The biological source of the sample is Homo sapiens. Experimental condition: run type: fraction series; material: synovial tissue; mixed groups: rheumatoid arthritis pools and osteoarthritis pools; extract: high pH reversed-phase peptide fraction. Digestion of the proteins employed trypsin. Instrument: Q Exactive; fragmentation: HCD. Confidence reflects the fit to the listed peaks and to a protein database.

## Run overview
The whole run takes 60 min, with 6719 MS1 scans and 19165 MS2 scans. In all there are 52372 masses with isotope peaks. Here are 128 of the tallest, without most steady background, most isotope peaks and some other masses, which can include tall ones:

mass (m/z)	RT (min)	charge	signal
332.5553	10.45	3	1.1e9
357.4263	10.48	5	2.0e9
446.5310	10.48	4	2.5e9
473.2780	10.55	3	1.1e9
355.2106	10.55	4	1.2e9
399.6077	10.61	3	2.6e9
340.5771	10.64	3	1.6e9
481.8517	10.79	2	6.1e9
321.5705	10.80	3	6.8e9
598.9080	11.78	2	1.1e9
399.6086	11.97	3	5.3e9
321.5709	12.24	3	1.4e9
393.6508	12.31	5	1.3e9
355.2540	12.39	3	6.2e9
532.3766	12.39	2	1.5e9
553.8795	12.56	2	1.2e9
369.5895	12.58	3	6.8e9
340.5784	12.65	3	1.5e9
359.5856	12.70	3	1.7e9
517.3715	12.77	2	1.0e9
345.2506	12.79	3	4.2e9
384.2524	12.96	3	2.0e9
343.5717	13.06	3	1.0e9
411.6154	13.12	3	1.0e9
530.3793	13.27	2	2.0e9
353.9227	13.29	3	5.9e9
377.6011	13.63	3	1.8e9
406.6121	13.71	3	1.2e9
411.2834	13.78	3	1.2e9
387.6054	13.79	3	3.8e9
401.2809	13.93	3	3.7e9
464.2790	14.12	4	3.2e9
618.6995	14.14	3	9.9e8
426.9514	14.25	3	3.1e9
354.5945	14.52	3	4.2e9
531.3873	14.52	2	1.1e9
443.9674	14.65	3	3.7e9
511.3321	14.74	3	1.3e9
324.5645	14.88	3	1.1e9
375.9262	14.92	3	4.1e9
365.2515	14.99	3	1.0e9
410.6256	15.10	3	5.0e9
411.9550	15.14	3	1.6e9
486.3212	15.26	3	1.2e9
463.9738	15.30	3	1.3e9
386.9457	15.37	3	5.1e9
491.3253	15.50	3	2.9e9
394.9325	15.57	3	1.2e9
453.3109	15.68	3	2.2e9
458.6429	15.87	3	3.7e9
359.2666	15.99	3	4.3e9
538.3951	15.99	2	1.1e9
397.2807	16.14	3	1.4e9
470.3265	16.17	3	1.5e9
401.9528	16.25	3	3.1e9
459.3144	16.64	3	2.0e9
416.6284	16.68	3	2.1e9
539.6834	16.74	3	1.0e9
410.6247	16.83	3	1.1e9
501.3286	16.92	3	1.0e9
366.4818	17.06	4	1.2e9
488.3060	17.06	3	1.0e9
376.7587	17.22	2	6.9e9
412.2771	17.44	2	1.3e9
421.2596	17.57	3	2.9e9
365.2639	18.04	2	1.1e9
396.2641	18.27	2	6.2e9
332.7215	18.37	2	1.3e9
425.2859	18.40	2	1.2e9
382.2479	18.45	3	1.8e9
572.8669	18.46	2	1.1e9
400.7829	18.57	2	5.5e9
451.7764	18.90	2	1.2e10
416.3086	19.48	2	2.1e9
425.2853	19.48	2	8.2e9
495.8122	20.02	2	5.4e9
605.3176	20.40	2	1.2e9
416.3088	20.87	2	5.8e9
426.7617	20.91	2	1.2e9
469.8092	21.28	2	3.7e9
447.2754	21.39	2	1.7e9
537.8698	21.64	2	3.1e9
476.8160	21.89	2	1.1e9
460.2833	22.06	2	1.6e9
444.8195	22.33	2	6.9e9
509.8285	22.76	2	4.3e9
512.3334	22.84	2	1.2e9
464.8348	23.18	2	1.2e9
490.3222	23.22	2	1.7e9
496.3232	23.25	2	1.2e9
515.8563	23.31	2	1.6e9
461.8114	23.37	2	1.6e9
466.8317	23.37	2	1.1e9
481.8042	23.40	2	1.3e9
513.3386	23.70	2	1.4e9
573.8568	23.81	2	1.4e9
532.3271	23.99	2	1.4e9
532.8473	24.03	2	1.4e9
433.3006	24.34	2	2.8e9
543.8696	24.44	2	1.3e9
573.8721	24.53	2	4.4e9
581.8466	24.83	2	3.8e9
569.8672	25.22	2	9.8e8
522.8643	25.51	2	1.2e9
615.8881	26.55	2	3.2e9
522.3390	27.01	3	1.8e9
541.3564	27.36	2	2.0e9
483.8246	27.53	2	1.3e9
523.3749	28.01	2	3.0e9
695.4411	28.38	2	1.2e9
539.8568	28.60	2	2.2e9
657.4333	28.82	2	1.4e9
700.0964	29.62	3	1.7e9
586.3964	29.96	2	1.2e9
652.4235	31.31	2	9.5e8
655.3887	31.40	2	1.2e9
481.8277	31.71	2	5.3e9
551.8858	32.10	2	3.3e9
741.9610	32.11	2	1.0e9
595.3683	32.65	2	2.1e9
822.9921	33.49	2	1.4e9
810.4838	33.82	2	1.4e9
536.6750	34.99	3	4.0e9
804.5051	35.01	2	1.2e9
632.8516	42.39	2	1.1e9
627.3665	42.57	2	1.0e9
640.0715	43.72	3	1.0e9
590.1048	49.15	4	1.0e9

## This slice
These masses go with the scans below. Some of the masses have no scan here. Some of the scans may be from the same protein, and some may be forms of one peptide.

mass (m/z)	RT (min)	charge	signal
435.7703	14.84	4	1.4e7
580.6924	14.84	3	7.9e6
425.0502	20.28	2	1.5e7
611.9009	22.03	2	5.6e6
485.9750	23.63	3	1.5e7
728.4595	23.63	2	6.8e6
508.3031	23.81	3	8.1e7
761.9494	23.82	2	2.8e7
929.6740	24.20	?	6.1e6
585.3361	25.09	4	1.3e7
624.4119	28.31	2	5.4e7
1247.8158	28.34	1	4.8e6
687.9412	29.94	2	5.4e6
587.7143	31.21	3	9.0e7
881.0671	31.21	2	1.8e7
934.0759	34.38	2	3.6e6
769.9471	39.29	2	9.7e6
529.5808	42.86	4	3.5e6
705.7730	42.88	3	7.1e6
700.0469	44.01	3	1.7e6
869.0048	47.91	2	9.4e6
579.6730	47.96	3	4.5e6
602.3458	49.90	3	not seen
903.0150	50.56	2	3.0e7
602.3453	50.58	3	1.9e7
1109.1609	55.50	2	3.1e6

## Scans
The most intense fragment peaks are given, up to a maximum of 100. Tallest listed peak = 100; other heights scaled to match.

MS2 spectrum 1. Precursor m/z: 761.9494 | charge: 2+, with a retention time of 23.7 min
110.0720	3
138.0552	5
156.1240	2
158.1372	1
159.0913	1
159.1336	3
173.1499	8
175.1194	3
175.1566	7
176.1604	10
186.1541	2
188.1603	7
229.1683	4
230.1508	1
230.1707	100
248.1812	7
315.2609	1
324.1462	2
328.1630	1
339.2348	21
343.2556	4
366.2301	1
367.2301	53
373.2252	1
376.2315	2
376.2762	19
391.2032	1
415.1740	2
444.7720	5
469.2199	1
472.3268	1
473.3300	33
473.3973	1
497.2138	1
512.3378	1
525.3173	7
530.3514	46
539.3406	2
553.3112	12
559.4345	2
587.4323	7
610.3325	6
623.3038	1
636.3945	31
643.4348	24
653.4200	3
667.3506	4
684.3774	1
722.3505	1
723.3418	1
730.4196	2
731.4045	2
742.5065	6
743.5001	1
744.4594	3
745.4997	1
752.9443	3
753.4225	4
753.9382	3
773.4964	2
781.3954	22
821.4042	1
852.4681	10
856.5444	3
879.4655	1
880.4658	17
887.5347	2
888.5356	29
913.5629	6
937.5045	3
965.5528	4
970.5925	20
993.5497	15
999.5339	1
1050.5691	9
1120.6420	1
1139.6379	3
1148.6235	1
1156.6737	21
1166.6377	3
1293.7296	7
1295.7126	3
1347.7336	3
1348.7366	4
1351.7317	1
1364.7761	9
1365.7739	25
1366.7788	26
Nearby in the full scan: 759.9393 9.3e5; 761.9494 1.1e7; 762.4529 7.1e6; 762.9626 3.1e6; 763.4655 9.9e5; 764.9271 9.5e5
Putative peptide: (+229.16)-HWGGNVLGPK(+229.16) (confidence 0.99)
Protein: Large ribosomal subunit protein eL8 (RPL7A, P62424)
Ion assignments: 110.0720 [immonium H] | 159.0913 [immonium W] | 230.1707 [whole tag] | 328.1630 [internal-GGNV] | 339.2348 [a1] | 367.2301 [b1] | 376.2762 [y1] | 391.2032 [b5^2] | 415.1740 [internal-WGGN] | 473.3300 [y2] | 512.3378 [y3-18] | 525.3173 [a2] | 530.3514 [y3] | 553.3112 [b2] | 610.3325 [b3] | 643.4348 [y4] | 667.3506 [b4] | 742.5065 [y5] | 752.9443 [prec-18^2] | 781.3954 [b5] | 852.4681 [a6] | 856.5444 [y6] | 880.4658 [b6] | 913.5629 [y7] | 965.5528 [a7] | 970.5925 [y8] | 993.5497 [b7] | 1050.5691 [b8] | 1139.6379 [y9-17] | 1156.6737 [y9]

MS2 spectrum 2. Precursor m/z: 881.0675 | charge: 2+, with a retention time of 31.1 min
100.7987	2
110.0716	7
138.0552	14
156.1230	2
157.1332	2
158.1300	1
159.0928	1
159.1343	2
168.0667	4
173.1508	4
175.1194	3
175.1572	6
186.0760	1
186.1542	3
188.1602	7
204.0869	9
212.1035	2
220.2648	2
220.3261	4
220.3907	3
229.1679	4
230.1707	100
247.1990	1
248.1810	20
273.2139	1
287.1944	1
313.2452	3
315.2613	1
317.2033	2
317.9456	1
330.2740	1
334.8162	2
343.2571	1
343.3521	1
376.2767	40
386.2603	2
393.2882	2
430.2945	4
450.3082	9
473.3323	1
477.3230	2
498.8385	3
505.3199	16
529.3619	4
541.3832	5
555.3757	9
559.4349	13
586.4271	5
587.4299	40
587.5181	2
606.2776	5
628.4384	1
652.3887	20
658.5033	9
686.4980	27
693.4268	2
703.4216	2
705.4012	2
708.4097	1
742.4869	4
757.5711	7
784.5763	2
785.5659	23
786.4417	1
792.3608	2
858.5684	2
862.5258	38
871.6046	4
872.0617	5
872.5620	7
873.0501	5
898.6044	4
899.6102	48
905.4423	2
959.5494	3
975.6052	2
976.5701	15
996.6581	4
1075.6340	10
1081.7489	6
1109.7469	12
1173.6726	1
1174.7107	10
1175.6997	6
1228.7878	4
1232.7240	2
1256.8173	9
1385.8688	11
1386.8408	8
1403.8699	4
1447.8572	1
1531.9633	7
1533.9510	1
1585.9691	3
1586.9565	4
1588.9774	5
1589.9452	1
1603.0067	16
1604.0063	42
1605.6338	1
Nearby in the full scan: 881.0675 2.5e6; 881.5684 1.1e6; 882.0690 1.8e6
Putative peptide: (+229.16)-K(+229.16)VVNPLFEK(+229.16) (confidence 0.99)
Protein: Large ribosomal subunit protein eL8 (RPL7A, P62424)
Ion assignments: 212.1035 [internal-NP] | 230.1707 [whole tag] | 376.2767 [y1] | 450.3082 [b4^2] | 498.8385 [b5^2] | 505.3199 [y2] | 555.3757 [b6^2] | 559.4349 [a1] | 587.4299 [b1] | 652.3887 [y3] | 658.5033 [a2] | 686.4980 [b2] | 693.4268 [b8^2] | 757.5711 [a3] | 785.5659 [b3] | 862.5258 [y5] | 872.0617 [prec-18^2] | 872.5620 [prec-17^2] | 899.6102 [b4] | 959.5494 [y6-17] | 976.5701 [y6] | 996.6581 [b5] | 1075.6340 [y7] | 1081.7489 [a6] | 1109.7469 [b6] | 1174.7107 [y8] | 1256.8173 [b7] | 1385.8688 [b8]

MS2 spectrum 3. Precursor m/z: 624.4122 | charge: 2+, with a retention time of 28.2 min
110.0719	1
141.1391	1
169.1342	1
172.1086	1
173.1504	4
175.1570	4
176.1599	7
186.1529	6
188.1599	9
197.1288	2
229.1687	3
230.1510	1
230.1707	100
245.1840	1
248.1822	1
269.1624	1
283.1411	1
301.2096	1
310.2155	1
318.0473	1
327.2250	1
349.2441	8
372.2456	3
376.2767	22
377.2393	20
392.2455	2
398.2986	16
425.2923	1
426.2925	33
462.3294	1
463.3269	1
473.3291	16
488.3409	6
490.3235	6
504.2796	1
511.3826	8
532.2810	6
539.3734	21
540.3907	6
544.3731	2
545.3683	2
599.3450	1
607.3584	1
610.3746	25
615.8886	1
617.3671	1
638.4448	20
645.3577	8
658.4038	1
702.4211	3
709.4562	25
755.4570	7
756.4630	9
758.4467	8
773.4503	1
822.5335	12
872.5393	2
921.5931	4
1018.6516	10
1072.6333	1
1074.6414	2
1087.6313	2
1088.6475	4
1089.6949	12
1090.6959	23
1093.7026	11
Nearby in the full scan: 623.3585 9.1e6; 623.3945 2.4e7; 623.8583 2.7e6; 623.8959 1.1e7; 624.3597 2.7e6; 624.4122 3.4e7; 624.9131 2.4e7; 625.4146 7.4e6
Putative peptide: (+229.16)-PVIVAYK(+229.16) (confidence 0.90)
Protein: Dolichyl-diphosphooligosaccharide--protein glycosyltransferase subunit 1 (RPN1, P04843)
Ion assignments: 230.1707 [whole tag] | 327.2250 [b1] | 376.2767 [y1] | 398.2986 [a2] | 426.2925 [b2] | 511.3826 [a3] | 539.3734 [b3] | 610.3746 [y3] | 615.8886 [prec-17^2] | 638.4448 [b4] | 709.4562 [y4] | 822.5335 [y5] | 872.5393 [b6] | 921.5931 [y6]

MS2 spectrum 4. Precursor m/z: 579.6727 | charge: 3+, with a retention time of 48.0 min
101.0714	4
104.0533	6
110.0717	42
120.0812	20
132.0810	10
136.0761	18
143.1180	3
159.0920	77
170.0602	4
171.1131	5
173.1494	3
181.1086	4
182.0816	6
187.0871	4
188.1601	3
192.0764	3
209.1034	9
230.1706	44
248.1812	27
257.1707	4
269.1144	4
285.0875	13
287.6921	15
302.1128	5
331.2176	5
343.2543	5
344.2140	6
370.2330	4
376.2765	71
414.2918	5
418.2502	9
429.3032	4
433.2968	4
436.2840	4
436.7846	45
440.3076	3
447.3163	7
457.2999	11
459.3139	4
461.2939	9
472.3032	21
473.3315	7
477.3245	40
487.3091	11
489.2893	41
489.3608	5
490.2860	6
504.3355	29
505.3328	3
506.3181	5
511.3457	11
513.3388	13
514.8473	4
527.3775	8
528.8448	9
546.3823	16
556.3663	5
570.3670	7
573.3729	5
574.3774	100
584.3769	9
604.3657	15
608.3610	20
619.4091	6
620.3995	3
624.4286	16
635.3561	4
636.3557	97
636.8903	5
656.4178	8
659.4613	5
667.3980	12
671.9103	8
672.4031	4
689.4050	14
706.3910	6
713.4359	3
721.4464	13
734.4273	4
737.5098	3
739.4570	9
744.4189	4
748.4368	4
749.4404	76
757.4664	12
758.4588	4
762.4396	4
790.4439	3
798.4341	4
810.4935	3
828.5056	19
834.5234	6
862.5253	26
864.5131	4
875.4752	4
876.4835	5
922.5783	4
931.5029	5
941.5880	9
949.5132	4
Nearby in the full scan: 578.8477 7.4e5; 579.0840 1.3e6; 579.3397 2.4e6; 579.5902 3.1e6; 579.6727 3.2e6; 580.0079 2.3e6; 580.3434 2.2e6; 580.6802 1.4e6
Putative peptide: (+229.16)-TSAFLLWDPTK(+229.16) (confidence 0.99)
Protein: Flavin reductase (NADPH) (BLVRB, P30043)
Ion assignments: 120.0812 [immonium F] | 159.0920 [immonium W] | 230.1706 [whole tag] | 287.6921 [y3^2] | 302.1128 [internal-WD] | 331.2176 [b1] | 376.2765 [y1] | 418.2502 [b2] | 459.3139 [y2-18] | 461.2939 [a3] | 477.3245 [y2] | 489.2893 [b3] | 556.3663 [y3-18] | 574.3774 [y3] | 608.3610 [a4] | 636.3557 [b4] | 689.4050 [y4] | 721.4464 [a5] | 749.4404 [b5] | 862.5253 [b6]

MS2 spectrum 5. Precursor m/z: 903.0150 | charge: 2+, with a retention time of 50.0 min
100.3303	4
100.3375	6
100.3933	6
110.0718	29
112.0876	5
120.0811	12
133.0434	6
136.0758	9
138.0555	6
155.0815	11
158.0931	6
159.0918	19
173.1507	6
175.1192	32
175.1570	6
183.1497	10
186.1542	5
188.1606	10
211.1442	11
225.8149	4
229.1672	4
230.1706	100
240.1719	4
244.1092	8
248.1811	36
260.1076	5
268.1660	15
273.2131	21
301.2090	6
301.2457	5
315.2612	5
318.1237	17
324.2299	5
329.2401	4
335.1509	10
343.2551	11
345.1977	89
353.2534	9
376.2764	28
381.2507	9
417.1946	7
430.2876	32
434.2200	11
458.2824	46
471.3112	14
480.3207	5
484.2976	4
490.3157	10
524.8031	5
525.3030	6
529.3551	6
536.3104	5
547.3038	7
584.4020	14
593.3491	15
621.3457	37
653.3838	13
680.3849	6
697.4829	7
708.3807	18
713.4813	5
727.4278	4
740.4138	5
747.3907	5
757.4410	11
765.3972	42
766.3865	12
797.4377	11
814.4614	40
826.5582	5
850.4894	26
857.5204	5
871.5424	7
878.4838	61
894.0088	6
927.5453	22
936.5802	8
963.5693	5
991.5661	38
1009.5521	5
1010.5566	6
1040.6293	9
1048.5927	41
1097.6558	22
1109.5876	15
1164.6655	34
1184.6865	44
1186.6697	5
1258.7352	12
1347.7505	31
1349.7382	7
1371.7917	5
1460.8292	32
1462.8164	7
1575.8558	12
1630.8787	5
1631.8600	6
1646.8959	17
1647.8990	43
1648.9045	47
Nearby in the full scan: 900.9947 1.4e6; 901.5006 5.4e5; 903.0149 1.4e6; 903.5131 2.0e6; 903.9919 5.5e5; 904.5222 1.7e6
Putative peptide: (+229.16)-DLYSGLIGPLIVC(+57.02)R (confidence 0.99)
Protein: Ceruloplasmin (CP, P00450)
Ion assignments: 112.0876 [immonium R-17] | 133.0434 [immonium C(cam)] | 136.0758 [immonium Y] | 155.0815 [internal-GP] | 158.0931 [y1-17] | 175.1192 [y1] | 183.1497 [internal-PL-28] | 211.1442 [internal-PL] | 230.1706 [whole tag] | 260.1076 [internal-VC(+57.02)] | 268.1660 [internal-IGP] | 318.1237 [y2-17] | 324.2299 [internal-PLI] | 335.1509 [y2] | 345.1977 [b1] | 381.2507 [internal-LIGP] | 417.1946 [y3-17] | 430.2876 [a2] | 434.2200 [y3] | 458.2824 [b2] | 547.3038 [y4] | 593.3491 [a3] | 621.3457 [b3] | 680.3849 [a4] | 708.3807 [b4] | 740.4138 [y6-17] | 747.3907 [b5-18] | 757.4410 [y6] | 765.3972 [b5] | 797.4377 [y7-17] | 814.4614 [y7] | 850.4894 [a6] | 878.4838 [b6] | 894.0088 [prec-18^2] | 927.5453 [y8] | 963.5693 [a7] | 991.5661 [b7] | 1040.6293 [y9] | 1048.5927 [b8] | 1097.6558 [y10] | 1184.6865 [y11] | 1258.7352 [b10] | 1347.7505 [y12] | 1460.8292 [y13]

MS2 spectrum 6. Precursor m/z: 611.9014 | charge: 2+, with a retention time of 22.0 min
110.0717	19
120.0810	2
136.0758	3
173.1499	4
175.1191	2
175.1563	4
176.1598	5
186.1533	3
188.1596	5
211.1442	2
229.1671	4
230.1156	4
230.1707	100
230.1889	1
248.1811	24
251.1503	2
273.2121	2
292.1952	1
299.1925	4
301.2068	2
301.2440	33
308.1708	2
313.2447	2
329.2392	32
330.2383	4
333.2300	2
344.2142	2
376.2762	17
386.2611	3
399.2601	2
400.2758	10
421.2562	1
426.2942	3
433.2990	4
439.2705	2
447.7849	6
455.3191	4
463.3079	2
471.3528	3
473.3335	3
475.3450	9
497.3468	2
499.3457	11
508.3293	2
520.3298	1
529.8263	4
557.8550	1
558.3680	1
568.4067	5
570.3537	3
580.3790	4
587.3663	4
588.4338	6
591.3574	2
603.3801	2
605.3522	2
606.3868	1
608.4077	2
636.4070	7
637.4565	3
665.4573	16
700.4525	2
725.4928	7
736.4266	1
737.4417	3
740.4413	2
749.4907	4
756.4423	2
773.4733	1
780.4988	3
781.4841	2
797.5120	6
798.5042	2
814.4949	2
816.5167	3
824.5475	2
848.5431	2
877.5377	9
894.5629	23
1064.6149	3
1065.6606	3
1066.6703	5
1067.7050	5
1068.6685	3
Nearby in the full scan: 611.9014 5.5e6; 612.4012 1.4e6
Putative peptide: no peptide assigned

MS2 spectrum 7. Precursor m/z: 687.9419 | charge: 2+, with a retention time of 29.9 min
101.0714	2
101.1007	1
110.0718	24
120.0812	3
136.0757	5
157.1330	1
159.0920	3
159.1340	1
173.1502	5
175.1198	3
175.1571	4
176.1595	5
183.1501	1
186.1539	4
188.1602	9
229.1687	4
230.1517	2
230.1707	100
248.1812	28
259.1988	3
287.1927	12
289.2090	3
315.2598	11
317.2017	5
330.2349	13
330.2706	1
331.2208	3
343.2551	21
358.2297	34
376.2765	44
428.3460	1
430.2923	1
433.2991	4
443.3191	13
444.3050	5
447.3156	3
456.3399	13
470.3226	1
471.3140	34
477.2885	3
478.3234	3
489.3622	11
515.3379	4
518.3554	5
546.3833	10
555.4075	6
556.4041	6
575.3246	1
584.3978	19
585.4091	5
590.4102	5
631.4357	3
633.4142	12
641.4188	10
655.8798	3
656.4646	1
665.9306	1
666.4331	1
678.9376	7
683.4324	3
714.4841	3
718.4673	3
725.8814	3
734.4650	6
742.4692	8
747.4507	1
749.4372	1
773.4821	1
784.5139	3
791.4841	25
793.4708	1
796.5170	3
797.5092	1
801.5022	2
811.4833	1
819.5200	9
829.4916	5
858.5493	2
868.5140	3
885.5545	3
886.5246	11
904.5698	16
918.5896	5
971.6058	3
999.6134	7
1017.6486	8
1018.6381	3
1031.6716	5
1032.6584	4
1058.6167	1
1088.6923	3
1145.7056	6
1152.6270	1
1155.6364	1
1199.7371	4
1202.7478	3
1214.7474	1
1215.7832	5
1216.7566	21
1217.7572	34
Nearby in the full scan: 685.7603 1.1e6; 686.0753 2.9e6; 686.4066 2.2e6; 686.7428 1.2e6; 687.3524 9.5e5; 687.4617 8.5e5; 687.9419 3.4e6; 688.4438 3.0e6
Putative peptide: (+229.16)-GALLGTSGLK(+229.16) (confidence 0.99)
Protein: Death-associated protein kinase 3 (DAPK3, O43293)
Ion assignments: 230.1707 [whole tag] | 259.1988 [a1] | 287.1927 [b1] | 330.2349 [a2] | 358.2297 [b2] | 376.2765 [y1] | 443.3191 [a3] | 471.3140 [b3] | 489.3622 [y2] | 546.3833 [y3] | 556.4041 [a4] | 584.3978 [b4] | 633.4142 [y4] | 641.4188 [b5] | 678.9376 [prec-18^2] | 734.4650 [y5] | 742.4692 [b6] | 773.4821 [y6-18] | 791.4841 [y6] | 811.4833 [b7-18] | 868.5140 [b8-18] | 886.5246 [b8] | 904.5698 [y7] | 971.6058 [a9] | 999.6134 [b9] | 1017.6486 [y8] | 1088.6923 [y9]

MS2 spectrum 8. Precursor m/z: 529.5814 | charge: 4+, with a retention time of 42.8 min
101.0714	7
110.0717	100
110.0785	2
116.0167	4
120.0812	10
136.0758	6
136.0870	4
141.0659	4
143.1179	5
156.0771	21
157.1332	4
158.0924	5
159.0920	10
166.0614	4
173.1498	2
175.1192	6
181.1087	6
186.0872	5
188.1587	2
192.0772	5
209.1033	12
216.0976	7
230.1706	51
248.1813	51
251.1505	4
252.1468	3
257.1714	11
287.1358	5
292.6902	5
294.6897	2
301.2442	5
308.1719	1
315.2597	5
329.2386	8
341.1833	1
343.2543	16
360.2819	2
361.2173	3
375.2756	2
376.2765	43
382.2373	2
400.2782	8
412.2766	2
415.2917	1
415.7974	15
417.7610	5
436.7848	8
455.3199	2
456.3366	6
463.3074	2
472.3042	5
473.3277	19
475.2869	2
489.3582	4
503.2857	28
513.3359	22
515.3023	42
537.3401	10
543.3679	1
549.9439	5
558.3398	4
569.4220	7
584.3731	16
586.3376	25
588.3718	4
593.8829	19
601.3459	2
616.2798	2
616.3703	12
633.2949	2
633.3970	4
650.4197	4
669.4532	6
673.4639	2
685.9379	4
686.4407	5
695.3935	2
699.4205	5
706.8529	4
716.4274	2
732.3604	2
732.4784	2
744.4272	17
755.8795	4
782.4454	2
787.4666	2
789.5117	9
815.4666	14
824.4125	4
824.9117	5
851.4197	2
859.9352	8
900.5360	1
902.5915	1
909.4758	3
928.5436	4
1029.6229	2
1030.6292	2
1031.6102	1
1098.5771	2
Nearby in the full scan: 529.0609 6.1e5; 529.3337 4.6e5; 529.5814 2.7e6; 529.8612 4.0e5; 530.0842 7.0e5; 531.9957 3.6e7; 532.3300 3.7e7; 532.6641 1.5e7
Putative peptide: (+229.16)-IC(+57.02)IQAILQDK(+229.16)PK(+229.16) with an M+1 precursor (confidence 0.99)
Protein: Transmembrane protein 214 (TMEM214, Q6NUQ4)
Ion assignments: 101.0714 [immonium Q] | 230.1706 [whole tag] | 315.2597 [a1] | 343.2543 [b1] | 376.2765 [y1] | 415.7974 [y3^2] | 455.3199 [y2-18] | 473.3277 [y2] | 475.2869 [a2] | 503.2857 [b2] | 537.3401 [y5^2] | 588.3718 [a3] | 593.8829 [y6^2] | 616.3703 [b3] | 650.4197 [y7^2] | 685.9379 [y8^2] | 686.4407 [y8^2 isotope] | 744.4272 [b4] | 787.4666 [a5] | 815.4666 [b5] | 928.5436 [b6]

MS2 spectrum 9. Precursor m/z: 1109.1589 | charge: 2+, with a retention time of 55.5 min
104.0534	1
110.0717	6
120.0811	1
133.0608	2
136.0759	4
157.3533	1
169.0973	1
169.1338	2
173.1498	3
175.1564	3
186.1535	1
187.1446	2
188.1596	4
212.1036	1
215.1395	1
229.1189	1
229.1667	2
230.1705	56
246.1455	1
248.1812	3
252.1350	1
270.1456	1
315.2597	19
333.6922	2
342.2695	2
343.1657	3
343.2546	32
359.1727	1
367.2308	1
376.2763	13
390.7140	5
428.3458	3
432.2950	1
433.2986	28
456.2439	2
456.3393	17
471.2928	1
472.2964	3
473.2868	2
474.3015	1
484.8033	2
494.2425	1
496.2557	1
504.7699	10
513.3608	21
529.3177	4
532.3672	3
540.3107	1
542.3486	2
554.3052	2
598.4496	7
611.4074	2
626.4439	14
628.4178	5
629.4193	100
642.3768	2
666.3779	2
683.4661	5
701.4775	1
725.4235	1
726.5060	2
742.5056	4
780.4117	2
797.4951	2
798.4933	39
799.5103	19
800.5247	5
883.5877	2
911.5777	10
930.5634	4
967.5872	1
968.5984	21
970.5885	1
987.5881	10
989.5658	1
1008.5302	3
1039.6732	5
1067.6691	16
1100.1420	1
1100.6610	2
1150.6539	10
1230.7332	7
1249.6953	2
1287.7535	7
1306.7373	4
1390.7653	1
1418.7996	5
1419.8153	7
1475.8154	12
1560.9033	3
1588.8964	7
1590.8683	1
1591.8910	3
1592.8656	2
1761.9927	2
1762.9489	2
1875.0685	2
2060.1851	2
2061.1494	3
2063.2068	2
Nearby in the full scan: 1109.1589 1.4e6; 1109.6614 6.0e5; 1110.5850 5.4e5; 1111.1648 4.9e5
Putative peptide: (+229.16)-ILGLGDLGVYGMGIPVGK(+229.16) (confidence 0.99)
Protein: NAD-dependent malic enzyme, mitochondrial (ME2, P23368)
Ion assignments: 104.0534 [immonium M] | 136.0759 [immonium Y] | 229.1189 [internal-DL] | 230.1705 [whole tag] | 315.2597 [a1] | 343.2546 [b1] | 359.1727 [internal-GMGI] | 376.2763 [y1] | 428.3458 [a2] | 433.2986 [y2] | 456.3393 [b2] | 513.3608 [b3] | 532.3672 [y3] | 598.4496 [a4] | 611.4074 [y4-18] | 626.4439 [b4] | 629.4193 [y4] | 683.4661 [b5] | 742.5056 [y5] | 798.4933 [b6] | 883.5877 [a7] | 911.5777 [b7] | 930.5634 [y7] | 968.5984 [b8] | 987.5881 [y8] | 1039.6732 [a9] | 1067.6691 [b9] | 1150.6539 [y9] | 1230.7332 [b10] | 1287.7535 [b11] | 1306.7373 [y11] | 1418.7996 [b12] | 1419.8153 [y12] | 1475.8154 [b13] | 1560.9033 [a14] | 1588.8964 [b14] | 1761.9927 [y16] | 1875.0685 [y17]

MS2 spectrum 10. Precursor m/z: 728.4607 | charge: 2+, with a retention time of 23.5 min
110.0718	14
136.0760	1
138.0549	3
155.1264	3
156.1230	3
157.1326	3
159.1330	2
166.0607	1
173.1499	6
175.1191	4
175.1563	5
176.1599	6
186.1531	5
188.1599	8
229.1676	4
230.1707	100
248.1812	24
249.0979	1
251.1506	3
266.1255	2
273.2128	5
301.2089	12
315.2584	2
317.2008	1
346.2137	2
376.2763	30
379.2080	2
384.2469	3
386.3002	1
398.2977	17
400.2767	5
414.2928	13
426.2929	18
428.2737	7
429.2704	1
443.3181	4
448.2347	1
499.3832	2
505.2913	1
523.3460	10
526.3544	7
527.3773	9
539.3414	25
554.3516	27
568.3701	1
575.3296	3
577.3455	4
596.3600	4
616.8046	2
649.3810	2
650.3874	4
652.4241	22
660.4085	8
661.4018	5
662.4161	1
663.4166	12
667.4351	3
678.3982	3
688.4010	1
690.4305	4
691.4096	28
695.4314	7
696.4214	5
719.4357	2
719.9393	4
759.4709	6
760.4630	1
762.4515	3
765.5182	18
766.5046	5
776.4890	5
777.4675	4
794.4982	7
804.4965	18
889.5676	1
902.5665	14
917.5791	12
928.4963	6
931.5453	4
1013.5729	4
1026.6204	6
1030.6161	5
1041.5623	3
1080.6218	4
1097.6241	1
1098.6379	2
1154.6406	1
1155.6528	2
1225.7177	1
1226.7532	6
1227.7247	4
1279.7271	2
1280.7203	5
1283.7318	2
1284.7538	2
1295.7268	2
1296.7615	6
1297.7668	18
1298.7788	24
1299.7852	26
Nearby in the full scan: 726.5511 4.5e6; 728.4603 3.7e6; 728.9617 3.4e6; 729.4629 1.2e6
Putative peptide: (+229.16)-PVQHLIYK(+229.16) (confidence 0.99)
Protein: Fibroleukin (FGL2, Q14314)
Ion assignments: 110.0718 [immonium H] | 136.0760 [immonium Y] | 230.1707 [whole tag] | 346.2137 [b4^2] | 376.2763 [y1] | 379.2080 [internal-QHL] | 398.2977 [a2] | 426.2929 [b2] | 526.3544 [a3] | 539.3414 [y2] | 554.3516 [b3] | 652.4241 [y3] | 663.4166 [a4] | 691.4096 [b4] | 719.9393 [prec-17^2] | 765.5182 [y4] | 804.4965 [b5] | 902.5665 [y5] | 917.5791 [b6] | 1030.6161 [y6]

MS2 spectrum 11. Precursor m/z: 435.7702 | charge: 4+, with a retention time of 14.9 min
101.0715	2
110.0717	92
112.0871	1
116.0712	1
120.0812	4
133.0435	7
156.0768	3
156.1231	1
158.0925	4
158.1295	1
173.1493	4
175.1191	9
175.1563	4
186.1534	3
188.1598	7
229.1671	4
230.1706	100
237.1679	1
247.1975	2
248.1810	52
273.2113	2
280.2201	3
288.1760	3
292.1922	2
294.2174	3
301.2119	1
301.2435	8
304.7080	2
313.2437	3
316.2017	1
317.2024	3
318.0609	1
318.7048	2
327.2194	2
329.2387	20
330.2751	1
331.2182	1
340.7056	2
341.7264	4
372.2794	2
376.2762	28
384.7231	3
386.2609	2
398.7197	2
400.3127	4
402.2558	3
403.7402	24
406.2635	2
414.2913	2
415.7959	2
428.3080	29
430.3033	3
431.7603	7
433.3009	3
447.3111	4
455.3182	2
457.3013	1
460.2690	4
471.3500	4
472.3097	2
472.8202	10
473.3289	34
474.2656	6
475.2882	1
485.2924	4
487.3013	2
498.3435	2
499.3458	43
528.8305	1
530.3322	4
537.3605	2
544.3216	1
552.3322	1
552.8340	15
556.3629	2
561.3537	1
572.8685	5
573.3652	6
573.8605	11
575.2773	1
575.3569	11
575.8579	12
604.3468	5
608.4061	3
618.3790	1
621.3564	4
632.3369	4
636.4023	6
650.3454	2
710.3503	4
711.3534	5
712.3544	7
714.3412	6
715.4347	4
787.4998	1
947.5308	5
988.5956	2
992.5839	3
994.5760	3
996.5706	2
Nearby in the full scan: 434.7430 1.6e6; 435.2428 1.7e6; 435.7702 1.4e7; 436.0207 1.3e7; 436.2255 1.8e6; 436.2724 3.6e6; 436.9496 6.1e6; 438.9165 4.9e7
Putative peptide: (+229.16)-VVAHC(+57.02)NK(+229.16)PK(+229.16) (confidence 0.99)
Protein: Diacylglycerol lipase-beta (DAGLB, Q8NCG7)
Ion assignments: 110.0717 [immonium H] | 133.0435 [immonium C(cam)] | 230.1706 [whole tag] | 237.1679 [y2^2] | 301.2435 [a1] | 318.7048 [b4^2] | 329.2387 [b1] | 376.2762 [y1] | 398.7197 [b5^2] | 400.3127 [a2] | 415.7959 [y3^2] | 428.3080 [b2] | 455.3182 [y2-18] | 471.3500 [a3] | 472.3097 [internal-NK(+229.16)] | 472.8202 [y4^2] | 473.3289 [y2] | 499.3458 [b3] | 544.3216 [y5-17^2] | 552.8340 [y5^2] | 608.4061 [a4] | 632.3369 [internal-C(+57.02)NK(+229.16)] | 636.4023 [b4]

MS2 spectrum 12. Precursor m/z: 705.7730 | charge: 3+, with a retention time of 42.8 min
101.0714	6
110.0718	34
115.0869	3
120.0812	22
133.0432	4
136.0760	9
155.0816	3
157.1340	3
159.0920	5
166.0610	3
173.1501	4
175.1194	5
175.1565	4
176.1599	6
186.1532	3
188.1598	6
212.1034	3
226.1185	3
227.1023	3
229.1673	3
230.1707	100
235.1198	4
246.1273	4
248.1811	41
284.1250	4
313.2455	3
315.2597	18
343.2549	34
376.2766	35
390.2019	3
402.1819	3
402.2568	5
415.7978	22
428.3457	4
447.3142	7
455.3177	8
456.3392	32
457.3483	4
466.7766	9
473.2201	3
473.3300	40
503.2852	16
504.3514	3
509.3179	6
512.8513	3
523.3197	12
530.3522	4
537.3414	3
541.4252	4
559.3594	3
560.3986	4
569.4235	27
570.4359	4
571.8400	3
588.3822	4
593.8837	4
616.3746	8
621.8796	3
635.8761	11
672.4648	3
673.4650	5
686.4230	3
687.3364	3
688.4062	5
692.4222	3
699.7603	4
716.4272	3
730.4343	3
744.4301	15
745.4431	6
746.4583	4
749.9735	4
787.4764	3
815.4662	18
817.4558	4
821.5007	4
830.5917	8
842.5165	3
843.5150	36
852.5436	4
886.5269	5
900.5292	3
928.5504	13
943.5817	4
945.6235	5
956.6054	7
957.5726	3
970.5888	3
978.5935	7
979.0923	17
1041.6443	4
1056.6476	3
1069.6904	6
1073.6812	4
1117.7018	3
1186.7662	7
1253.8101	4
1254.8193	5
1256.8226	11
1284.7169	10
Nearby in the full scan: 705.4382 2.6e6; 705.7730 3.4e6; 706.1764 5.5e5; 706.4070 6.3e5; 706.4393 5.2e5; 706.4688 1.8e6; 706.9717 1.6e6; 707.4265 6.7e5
Putative peptide: (+229.16)-IC(+57.02)IQAILQDK(+229.16)PK(+229.16) with an M+1 precursor (confidence 0.99)
Protein: Transmembrane protein 214 (TMEM214, Q6NUQ4)
Ion assignments: 101.0714 [immonium Q] | 133.0432 [immonium C(cam)] | 230.1707 [whole tag] | 315.2597 [a1] | 343.2549 [b1] | 376.2766 [y1] | 402.1819 [internal-C(+57.02)IQ] | 415.7978 [y3^2] | 455.3177 [y2-18] | 473.2201 [internal-C(+57.02)IQA] | 473.3300 [y2] | 503.2852 [b2] | 537.3414 [y5^2] | 588.3822 [a3] | 593.8837 [y6^2] | 616.3746 [b3] | 699.7603 [prec-17^3] | 744.4301 [b4] | 749.9735 [y9^2] | 787.4764 [a5] | 815.4662 [b5] | 821.5007 [b10^2] | 830.5917 [y3] | 886.5269 [y11^2] | 928.5504 [b6] | 945.6235 [y4] | 1041.6443 [b7] | 1056.6476 [y5-17] | 1073.6812 [y5] | 1186.7662 [y6] | 1284.7169 [b9]

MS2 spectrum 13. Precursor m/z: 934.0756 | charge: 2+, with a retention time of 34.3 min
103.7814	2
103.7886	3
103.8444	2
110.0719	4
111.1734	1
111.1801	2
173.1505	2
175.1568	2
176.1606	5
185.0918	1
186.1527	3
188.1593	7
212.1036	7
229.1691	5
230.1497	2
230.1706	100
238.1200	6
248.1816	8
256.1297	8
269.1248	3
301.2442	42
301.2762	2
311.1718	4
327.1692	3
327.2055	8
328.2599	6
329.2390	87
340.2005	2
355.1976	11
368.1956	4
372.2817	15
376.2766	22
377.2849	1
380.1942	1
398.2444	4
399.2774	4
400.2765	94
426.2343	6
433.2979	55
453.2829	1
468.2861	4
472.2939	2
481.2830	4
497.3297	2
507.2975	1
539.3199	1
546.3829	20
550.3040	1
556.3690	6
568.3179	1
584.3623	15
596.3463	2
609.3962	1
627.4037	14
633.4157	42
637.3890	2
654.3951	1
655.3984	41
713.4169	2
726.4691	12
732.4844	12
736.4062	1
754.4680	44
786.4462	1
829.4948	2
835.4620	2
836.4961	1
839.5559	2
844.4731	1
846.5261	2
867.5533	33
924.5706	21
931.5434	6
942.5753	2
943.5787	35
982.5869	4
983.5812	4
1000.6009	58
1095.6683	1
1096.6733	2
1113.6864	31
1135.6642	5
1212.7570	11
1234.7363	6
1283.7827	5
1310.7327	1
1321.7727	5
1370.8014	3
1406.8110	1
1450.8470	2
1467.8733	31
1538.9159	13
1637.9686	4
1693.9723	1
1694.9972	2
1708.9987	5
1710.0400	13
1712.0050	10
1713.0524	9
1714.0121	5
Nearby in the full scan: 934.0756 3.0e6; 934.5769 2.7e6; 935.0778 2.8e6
Putative peptide: (+229.16)-VAPSAVLGPNVSIGK(+229.16) (confidence 0.99)
Protein: Mannose-1-phosphate guanylyltransferase regulatory subunit alpha (GMPPA, Q96IJ6)
Ion assignments: 185.0918 [internal-PS] | 212.1036 [internal-PN] | 230.1706 [whole tag] | 238.1200 [internal-APS-18] | 256.1297 [internal-APS] | 269.1248 [internal-GPN] | 301.2442 [a1] | 311.1718 [internal-PNV] | 327.1692 [internal-APSA] | 329.2390 [b1] | 355.1976 [internal-PSAV] | 368.1956 [internal-GPNV] | 372.2817 [a2] | 376.2766 [y1] | 400.2765 [b2] | 433.2979 [y2] | 468.2861 [internal-PSAVL] | 472.2939 [y7^2] | 497.3297 [b3] | 546.3829 [y3] | 556.3690 [a4] | 584.3623 [b4] | 627.4037 [a5] | 633.4157 [y4] | 637.3890 [b5-18] | 655.3984 [b5] | 726.4691 [a6] | 732.4844 [y5] | 754.4680 [b6] | 829.4948 [y6-17] | 839.5559 [a7] | 846.5261 [y6] | 867.5533 [b7] | 924.5706 [b8] | 943.5787 [y7] | 982.5869 [y8-18] | 983.5812 [y8-17] | 1000.6009 [y8] | 1095.6683 [y9-18] | 1113.6864 [y9] | 1135.6642 [b10] | 1212.7570 [y10] | 1234.7363 [b11] | 1283.7827 [y11] | 1321.7727 [b12] | 1450.8470 [y13-17] | 1467.8733 [y13] | 1538.9159 [y14]

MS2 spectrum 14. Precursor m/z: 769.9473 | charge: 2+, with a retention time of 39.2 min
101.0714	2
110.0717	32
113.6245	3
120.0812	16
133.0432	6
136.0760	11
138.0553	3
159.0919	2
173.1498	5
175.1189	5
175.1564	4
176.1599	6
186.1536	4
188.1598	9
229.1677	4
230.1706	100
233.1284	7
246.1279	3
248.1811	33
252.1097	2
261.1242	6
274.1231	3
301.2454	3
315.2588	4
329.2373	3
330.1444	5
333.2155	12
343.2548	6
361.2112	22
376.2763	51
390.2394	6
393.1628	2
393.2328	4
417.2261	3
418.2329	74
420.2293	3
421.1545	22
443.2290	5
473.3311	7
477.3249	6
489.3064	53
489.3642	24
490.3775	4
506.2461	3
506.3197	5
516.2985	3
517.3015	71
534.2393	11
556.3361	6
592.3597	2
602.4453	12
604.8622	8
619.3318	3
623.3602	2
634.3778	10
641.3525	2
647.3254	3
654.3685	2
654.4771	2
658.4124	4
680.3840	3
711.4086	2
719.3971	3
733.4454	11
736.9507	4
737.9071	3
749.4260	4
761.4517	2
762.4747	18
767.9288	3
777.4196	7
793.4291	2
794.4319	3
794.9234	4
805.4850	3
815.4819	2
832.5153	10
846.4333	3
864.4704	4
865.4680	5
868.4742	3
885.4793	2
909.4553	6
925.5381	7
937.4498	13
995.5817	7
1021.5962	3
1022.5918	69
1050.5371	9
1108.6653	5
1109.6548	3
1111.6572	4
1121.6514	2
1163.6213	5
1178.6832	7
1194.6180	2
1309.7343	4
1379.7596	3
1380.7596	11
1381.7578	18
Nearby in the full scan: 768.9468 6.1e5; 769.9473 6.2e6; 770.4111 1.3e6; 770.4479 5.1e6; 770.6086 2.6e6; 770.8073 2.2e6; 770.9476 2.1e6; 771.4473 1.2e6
Putative peptide: (+229.16)-MGVPYC(+57.02)IIK(+229.16) (confidence 0.99)
Protein: Large ribosomal subunit protein eL8 (RPL7A, P62424)
Ion assignments: 133.0432 [immonium C(cam)] | 136.0760 [immonium Y] | 230.1706 [whole tag] | 233.1284 [internal-PY-28] | 246.1279 [internal-C(+57.02)I-28] | 261.1242 [internal-PY] | 274.1231 [internal-C(+57.02)I] | 333.2155 [a1] | 361.2112 [b1] | 376.2763 [y1] | 390.2394 [a2] | 418.2329 [b2] | 421.1545 [internal-PYC(+57.02)] | 489.3064 [a3] | 489.3642 [y2] | 517.3015 [b3] | 534.2393 [internal-PYC(+57.02)I] | 602.4453 [y3] | 647.3254 [internal-PYC(+57.02)II] | 749.4260 [a5] | 762.4747 [y4] | 777.4196 [b5] | 909.4553 [a6] | 925.5381 [y5] | 937.4498 [b6] | 1022.5918 [y6] | 1050.5371 [b7] | 1121.6514 [y7] | 1163.6213 [b8] | 1178.6832 [y8]

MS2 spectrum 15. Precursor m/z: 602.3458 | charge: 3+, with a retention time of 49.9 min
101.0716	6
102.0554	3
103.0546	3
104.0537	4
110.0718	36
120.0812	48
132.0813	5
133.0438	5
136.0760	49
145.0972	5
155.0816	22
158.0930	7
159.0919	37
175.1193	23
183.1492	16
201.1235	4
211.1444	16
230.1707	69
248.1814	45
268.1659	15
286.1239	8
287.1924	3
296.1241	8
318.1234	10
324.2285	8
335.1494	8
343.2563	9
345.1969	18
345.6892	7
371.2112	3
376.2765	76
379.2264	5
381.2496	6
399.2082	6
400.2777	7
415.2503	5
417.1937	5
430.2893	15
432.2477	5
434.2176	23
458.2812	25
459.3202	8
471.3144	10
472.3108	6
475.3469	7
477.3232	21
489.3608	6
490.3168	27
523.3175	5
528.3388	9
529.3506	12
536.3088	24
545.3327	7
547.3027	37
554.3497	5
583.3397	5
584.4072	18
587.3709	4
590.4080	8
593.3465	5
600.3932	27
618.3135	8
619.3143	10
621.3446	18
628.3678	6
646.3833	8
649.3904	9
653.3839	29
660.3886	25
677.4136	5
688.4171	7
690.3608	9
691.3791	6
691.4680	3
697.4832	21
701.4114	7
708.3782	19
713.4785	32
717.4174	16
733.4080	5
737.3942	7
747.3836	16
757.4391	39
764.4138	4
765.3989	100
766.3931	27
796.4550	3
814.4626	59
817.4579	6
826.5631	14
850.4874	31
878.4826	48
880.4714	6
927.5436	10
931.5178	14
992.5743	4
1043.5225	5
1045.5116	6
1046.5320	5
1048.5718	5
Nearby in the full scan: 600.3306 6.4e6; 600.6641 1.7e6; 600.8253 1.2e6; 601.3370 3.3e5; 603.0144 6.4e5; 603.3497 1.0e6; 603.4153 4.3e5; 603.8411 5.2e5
The same neutral mass as scan 5, at another charge and at about the same time. Shared peaks include that scan's b6, y1, y2, y3, y4, y6, y7 and y8.
Putative peptide: (+229.16)-DLYSGLIGPLIVC(+57.02)R (confidence 0.99)
Protein: Ceruloplasmin (CP, P00450)
Ion assignments: 133.0438 [immonium C(cam)] | 136.0760 [immonium Y] | 158.0930 [y1-17] | 175.1193 [y1] | 230.1707 [whole tag] | 268.1659 [internal-IGP] | 318.1234 [y2-17] | 324.2285 [internal-PLI] | 335.1494 [y2] | 345.1969 [b1] | 379.2264 [y6^2] | 381.2496 [internal-LIGP] | 417.1937 [y3-17] | 430.2893 [a2] | 434.2176 [y3] | 458.2812 [b2] | 547.3027 [y4] | 593.3465 [a3] | 621.3446 [b3] | 660.3886 [y5] | 690.3608 [b4-18] | 708.3782 [b4] | 747.3836 [b5-18] | 757.4391 [y6] | 765.3989 [b5] | 814.4626 [y7] | 850.4874 [a6] | 878.4826 [b6] | 927.5436 [y8]

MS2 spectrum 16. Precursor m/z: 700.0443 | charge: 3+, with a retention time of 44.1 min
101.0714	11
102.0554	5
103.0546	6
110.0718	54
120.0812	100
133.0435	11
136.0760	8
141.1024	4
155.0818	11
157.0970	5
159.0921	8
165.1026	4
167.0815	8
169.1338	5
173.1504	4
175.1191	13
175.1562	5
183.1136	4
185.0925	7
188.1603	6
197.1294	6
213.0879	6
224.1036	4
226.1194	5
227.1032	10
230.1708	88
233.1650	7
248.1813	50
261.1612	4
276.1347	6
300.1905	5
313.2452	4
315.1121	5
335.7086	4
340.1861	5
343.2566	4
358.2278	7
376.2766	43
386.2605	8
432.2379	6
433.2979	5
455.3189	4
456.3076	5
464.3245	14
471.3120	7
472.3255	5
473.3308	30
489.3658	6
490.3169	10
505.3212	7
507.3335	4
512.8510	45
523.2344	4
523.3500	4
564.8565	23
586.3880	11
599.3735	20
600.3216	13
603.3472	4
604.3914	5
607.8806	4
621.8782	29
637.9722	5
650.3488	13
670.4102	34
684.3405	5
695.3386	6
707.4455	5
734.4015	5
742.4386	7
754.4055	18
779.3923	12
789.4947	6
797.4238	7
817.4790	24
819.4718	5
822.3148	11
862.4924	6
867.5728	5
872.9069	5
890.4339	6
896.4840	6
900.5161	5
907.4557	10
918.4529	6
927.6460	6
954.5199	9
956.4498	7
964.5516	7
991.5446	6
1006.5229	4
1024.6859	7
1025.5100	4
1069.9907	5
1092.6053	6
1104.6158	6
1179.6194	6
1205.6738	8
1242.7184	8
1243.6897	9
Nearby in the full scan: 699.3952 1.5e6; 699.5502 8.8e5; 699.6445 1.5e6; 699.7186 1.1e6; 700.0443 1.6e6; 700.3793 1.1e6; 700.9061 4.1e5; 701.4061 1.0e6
Putative peptide: (+229.16)-AGLQAFFQVQEC(+57.02)NK(+229.16) (confidence 0.99)
Protein: Ceruloplasmin (CP, P00450)
Ion assignments: 101.0714 [immonium Q] | 102.0554 [immonium E] | 120.0812 [immonium F] | 133.0435 [immonium C(cam)] | 230.1708 [whole tag] | 358.2278 [b2] | 376.2766 [y1] | 471.3120 [b3] | 490.3169 [y2] | 599.3735 [b4] | 650.3488 [y3] | 670.4102 [b5] | 779.3923 [y4] | 817.4790 [b6] | 890.4339 [y5-17] | 907.4557 [y5] | 964.5516 [b7] | 1006.5229 [y6] | 1092.6053 [b8]

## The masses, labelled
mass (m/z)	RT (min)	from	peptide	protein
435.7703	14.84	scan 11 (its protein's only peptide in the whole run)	(+229.16)-VVAHC(+57.02)NK(+229.16)PK(+229.16)	DAGLB (rests on one peptide)
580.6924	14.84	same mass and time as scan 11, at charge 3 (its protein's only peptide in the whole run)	(+229.16)-VVAHC(+57.02)NK(+229.16)PK(+229.16)	DAGLB (rests on one peptide)
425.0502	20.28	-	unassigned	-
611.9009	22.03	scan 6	unassigned	-
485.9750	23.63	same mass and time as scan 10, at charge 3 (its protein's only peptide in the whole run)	(+229.16)-PVQHLIYK(+229.16)	FGL2 (rests on one peptide)
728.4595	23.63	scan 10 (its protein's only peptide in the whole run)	(+229.16)-PVQHLIYK(+229.16)	FGL2 (rests on one peptide)
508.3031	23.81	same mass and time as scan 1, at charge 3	(+229.16)-HWGGNVLGPK(+229.16)	RPL7A
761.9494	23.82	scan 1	(+229.16)-HWGGNVLGPK(+229.16)	RPL7A
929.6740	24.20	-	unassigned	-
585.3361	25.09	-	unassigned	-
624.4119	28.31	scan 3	(+229.16)-PVIVAYK(+229.16)	RPN1
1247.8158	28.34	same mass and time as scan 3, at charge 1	(+229.16)-PVIVAYK(+229.16)	RPN1
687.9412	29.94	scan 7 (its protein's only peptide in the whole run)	(+229.16)-GALLGTSGLK(+229.16)	DAPK3 (rests on one peptide)
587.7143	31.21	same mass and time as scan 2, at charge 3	(+229.16)-K(+229.16)VVNPLFEK(+229.16)	RPL7A
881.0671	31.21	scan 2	(+229.16)-K(+229.16)VVNPLFEK(+229.16)	RPL7A
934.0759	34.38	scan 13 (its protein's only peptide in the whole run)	(+229.16)-VAPSAVLGPNVSIGK(+229.16)	GMPPA (rests on one peptide)
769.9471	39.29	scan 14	(+229.16)-MGVPYC(+57.02)IIK(+229.16)	RPL7A
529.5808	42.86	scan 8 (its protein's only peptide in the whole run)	(+229.16)-IC(+57.02)IQAILQDK(+229.16)PK(+229.16) with an M+1 precursor	TMEM214 (rests on one peptide)
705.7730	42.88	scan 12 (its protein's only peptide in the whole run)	(+229.16)-IC(+57.02)IQAILQDK(+229.16)PK(+229.16) with an M+1 precursor	TMEM214 (rests on one peptide)
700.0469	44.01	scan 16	(+229.16)-AGLQAFFQVQEC(+57.02)NK(+229.16)	CP
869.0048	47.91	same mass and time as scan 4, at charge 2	(+229.16)-TSAFLLWDPTK(+229.16)	BLVRB
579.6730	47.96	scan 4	(+229.16)-TSAFLLWDPTK(+229.16)	BLVRB
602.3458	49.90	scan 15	(+229.16)-DLYSGLIGPLIVC(+57.02)R	CP
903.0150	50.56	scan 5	(+229.16)-DLYSGLIGPLIVC(+57.02)R	CP
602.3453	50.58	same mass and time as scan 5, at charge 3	(+229.16)-DLYSGLIGPLIVC(+57.02)R	CP
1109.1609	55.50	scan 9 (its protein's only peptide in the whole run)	(+229.16)-ILGLGDLGVYGMGIPVGK(+229.16)	ME2 (rests on one peptide)

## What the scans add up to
- Scans 1, 2 and 14: 3 peptides of Large ribosomal subunit protein eL8 (RPL7A, P62424). These scans cover residues 26-34, 177-185 and 236-245 of its 266 residues.
- Scans 5, 15 and 16: 2 peptides of Ceruloplasmin (CP, P00450). These scans cover residues 346-359 and 888-901 of its 1065 residues.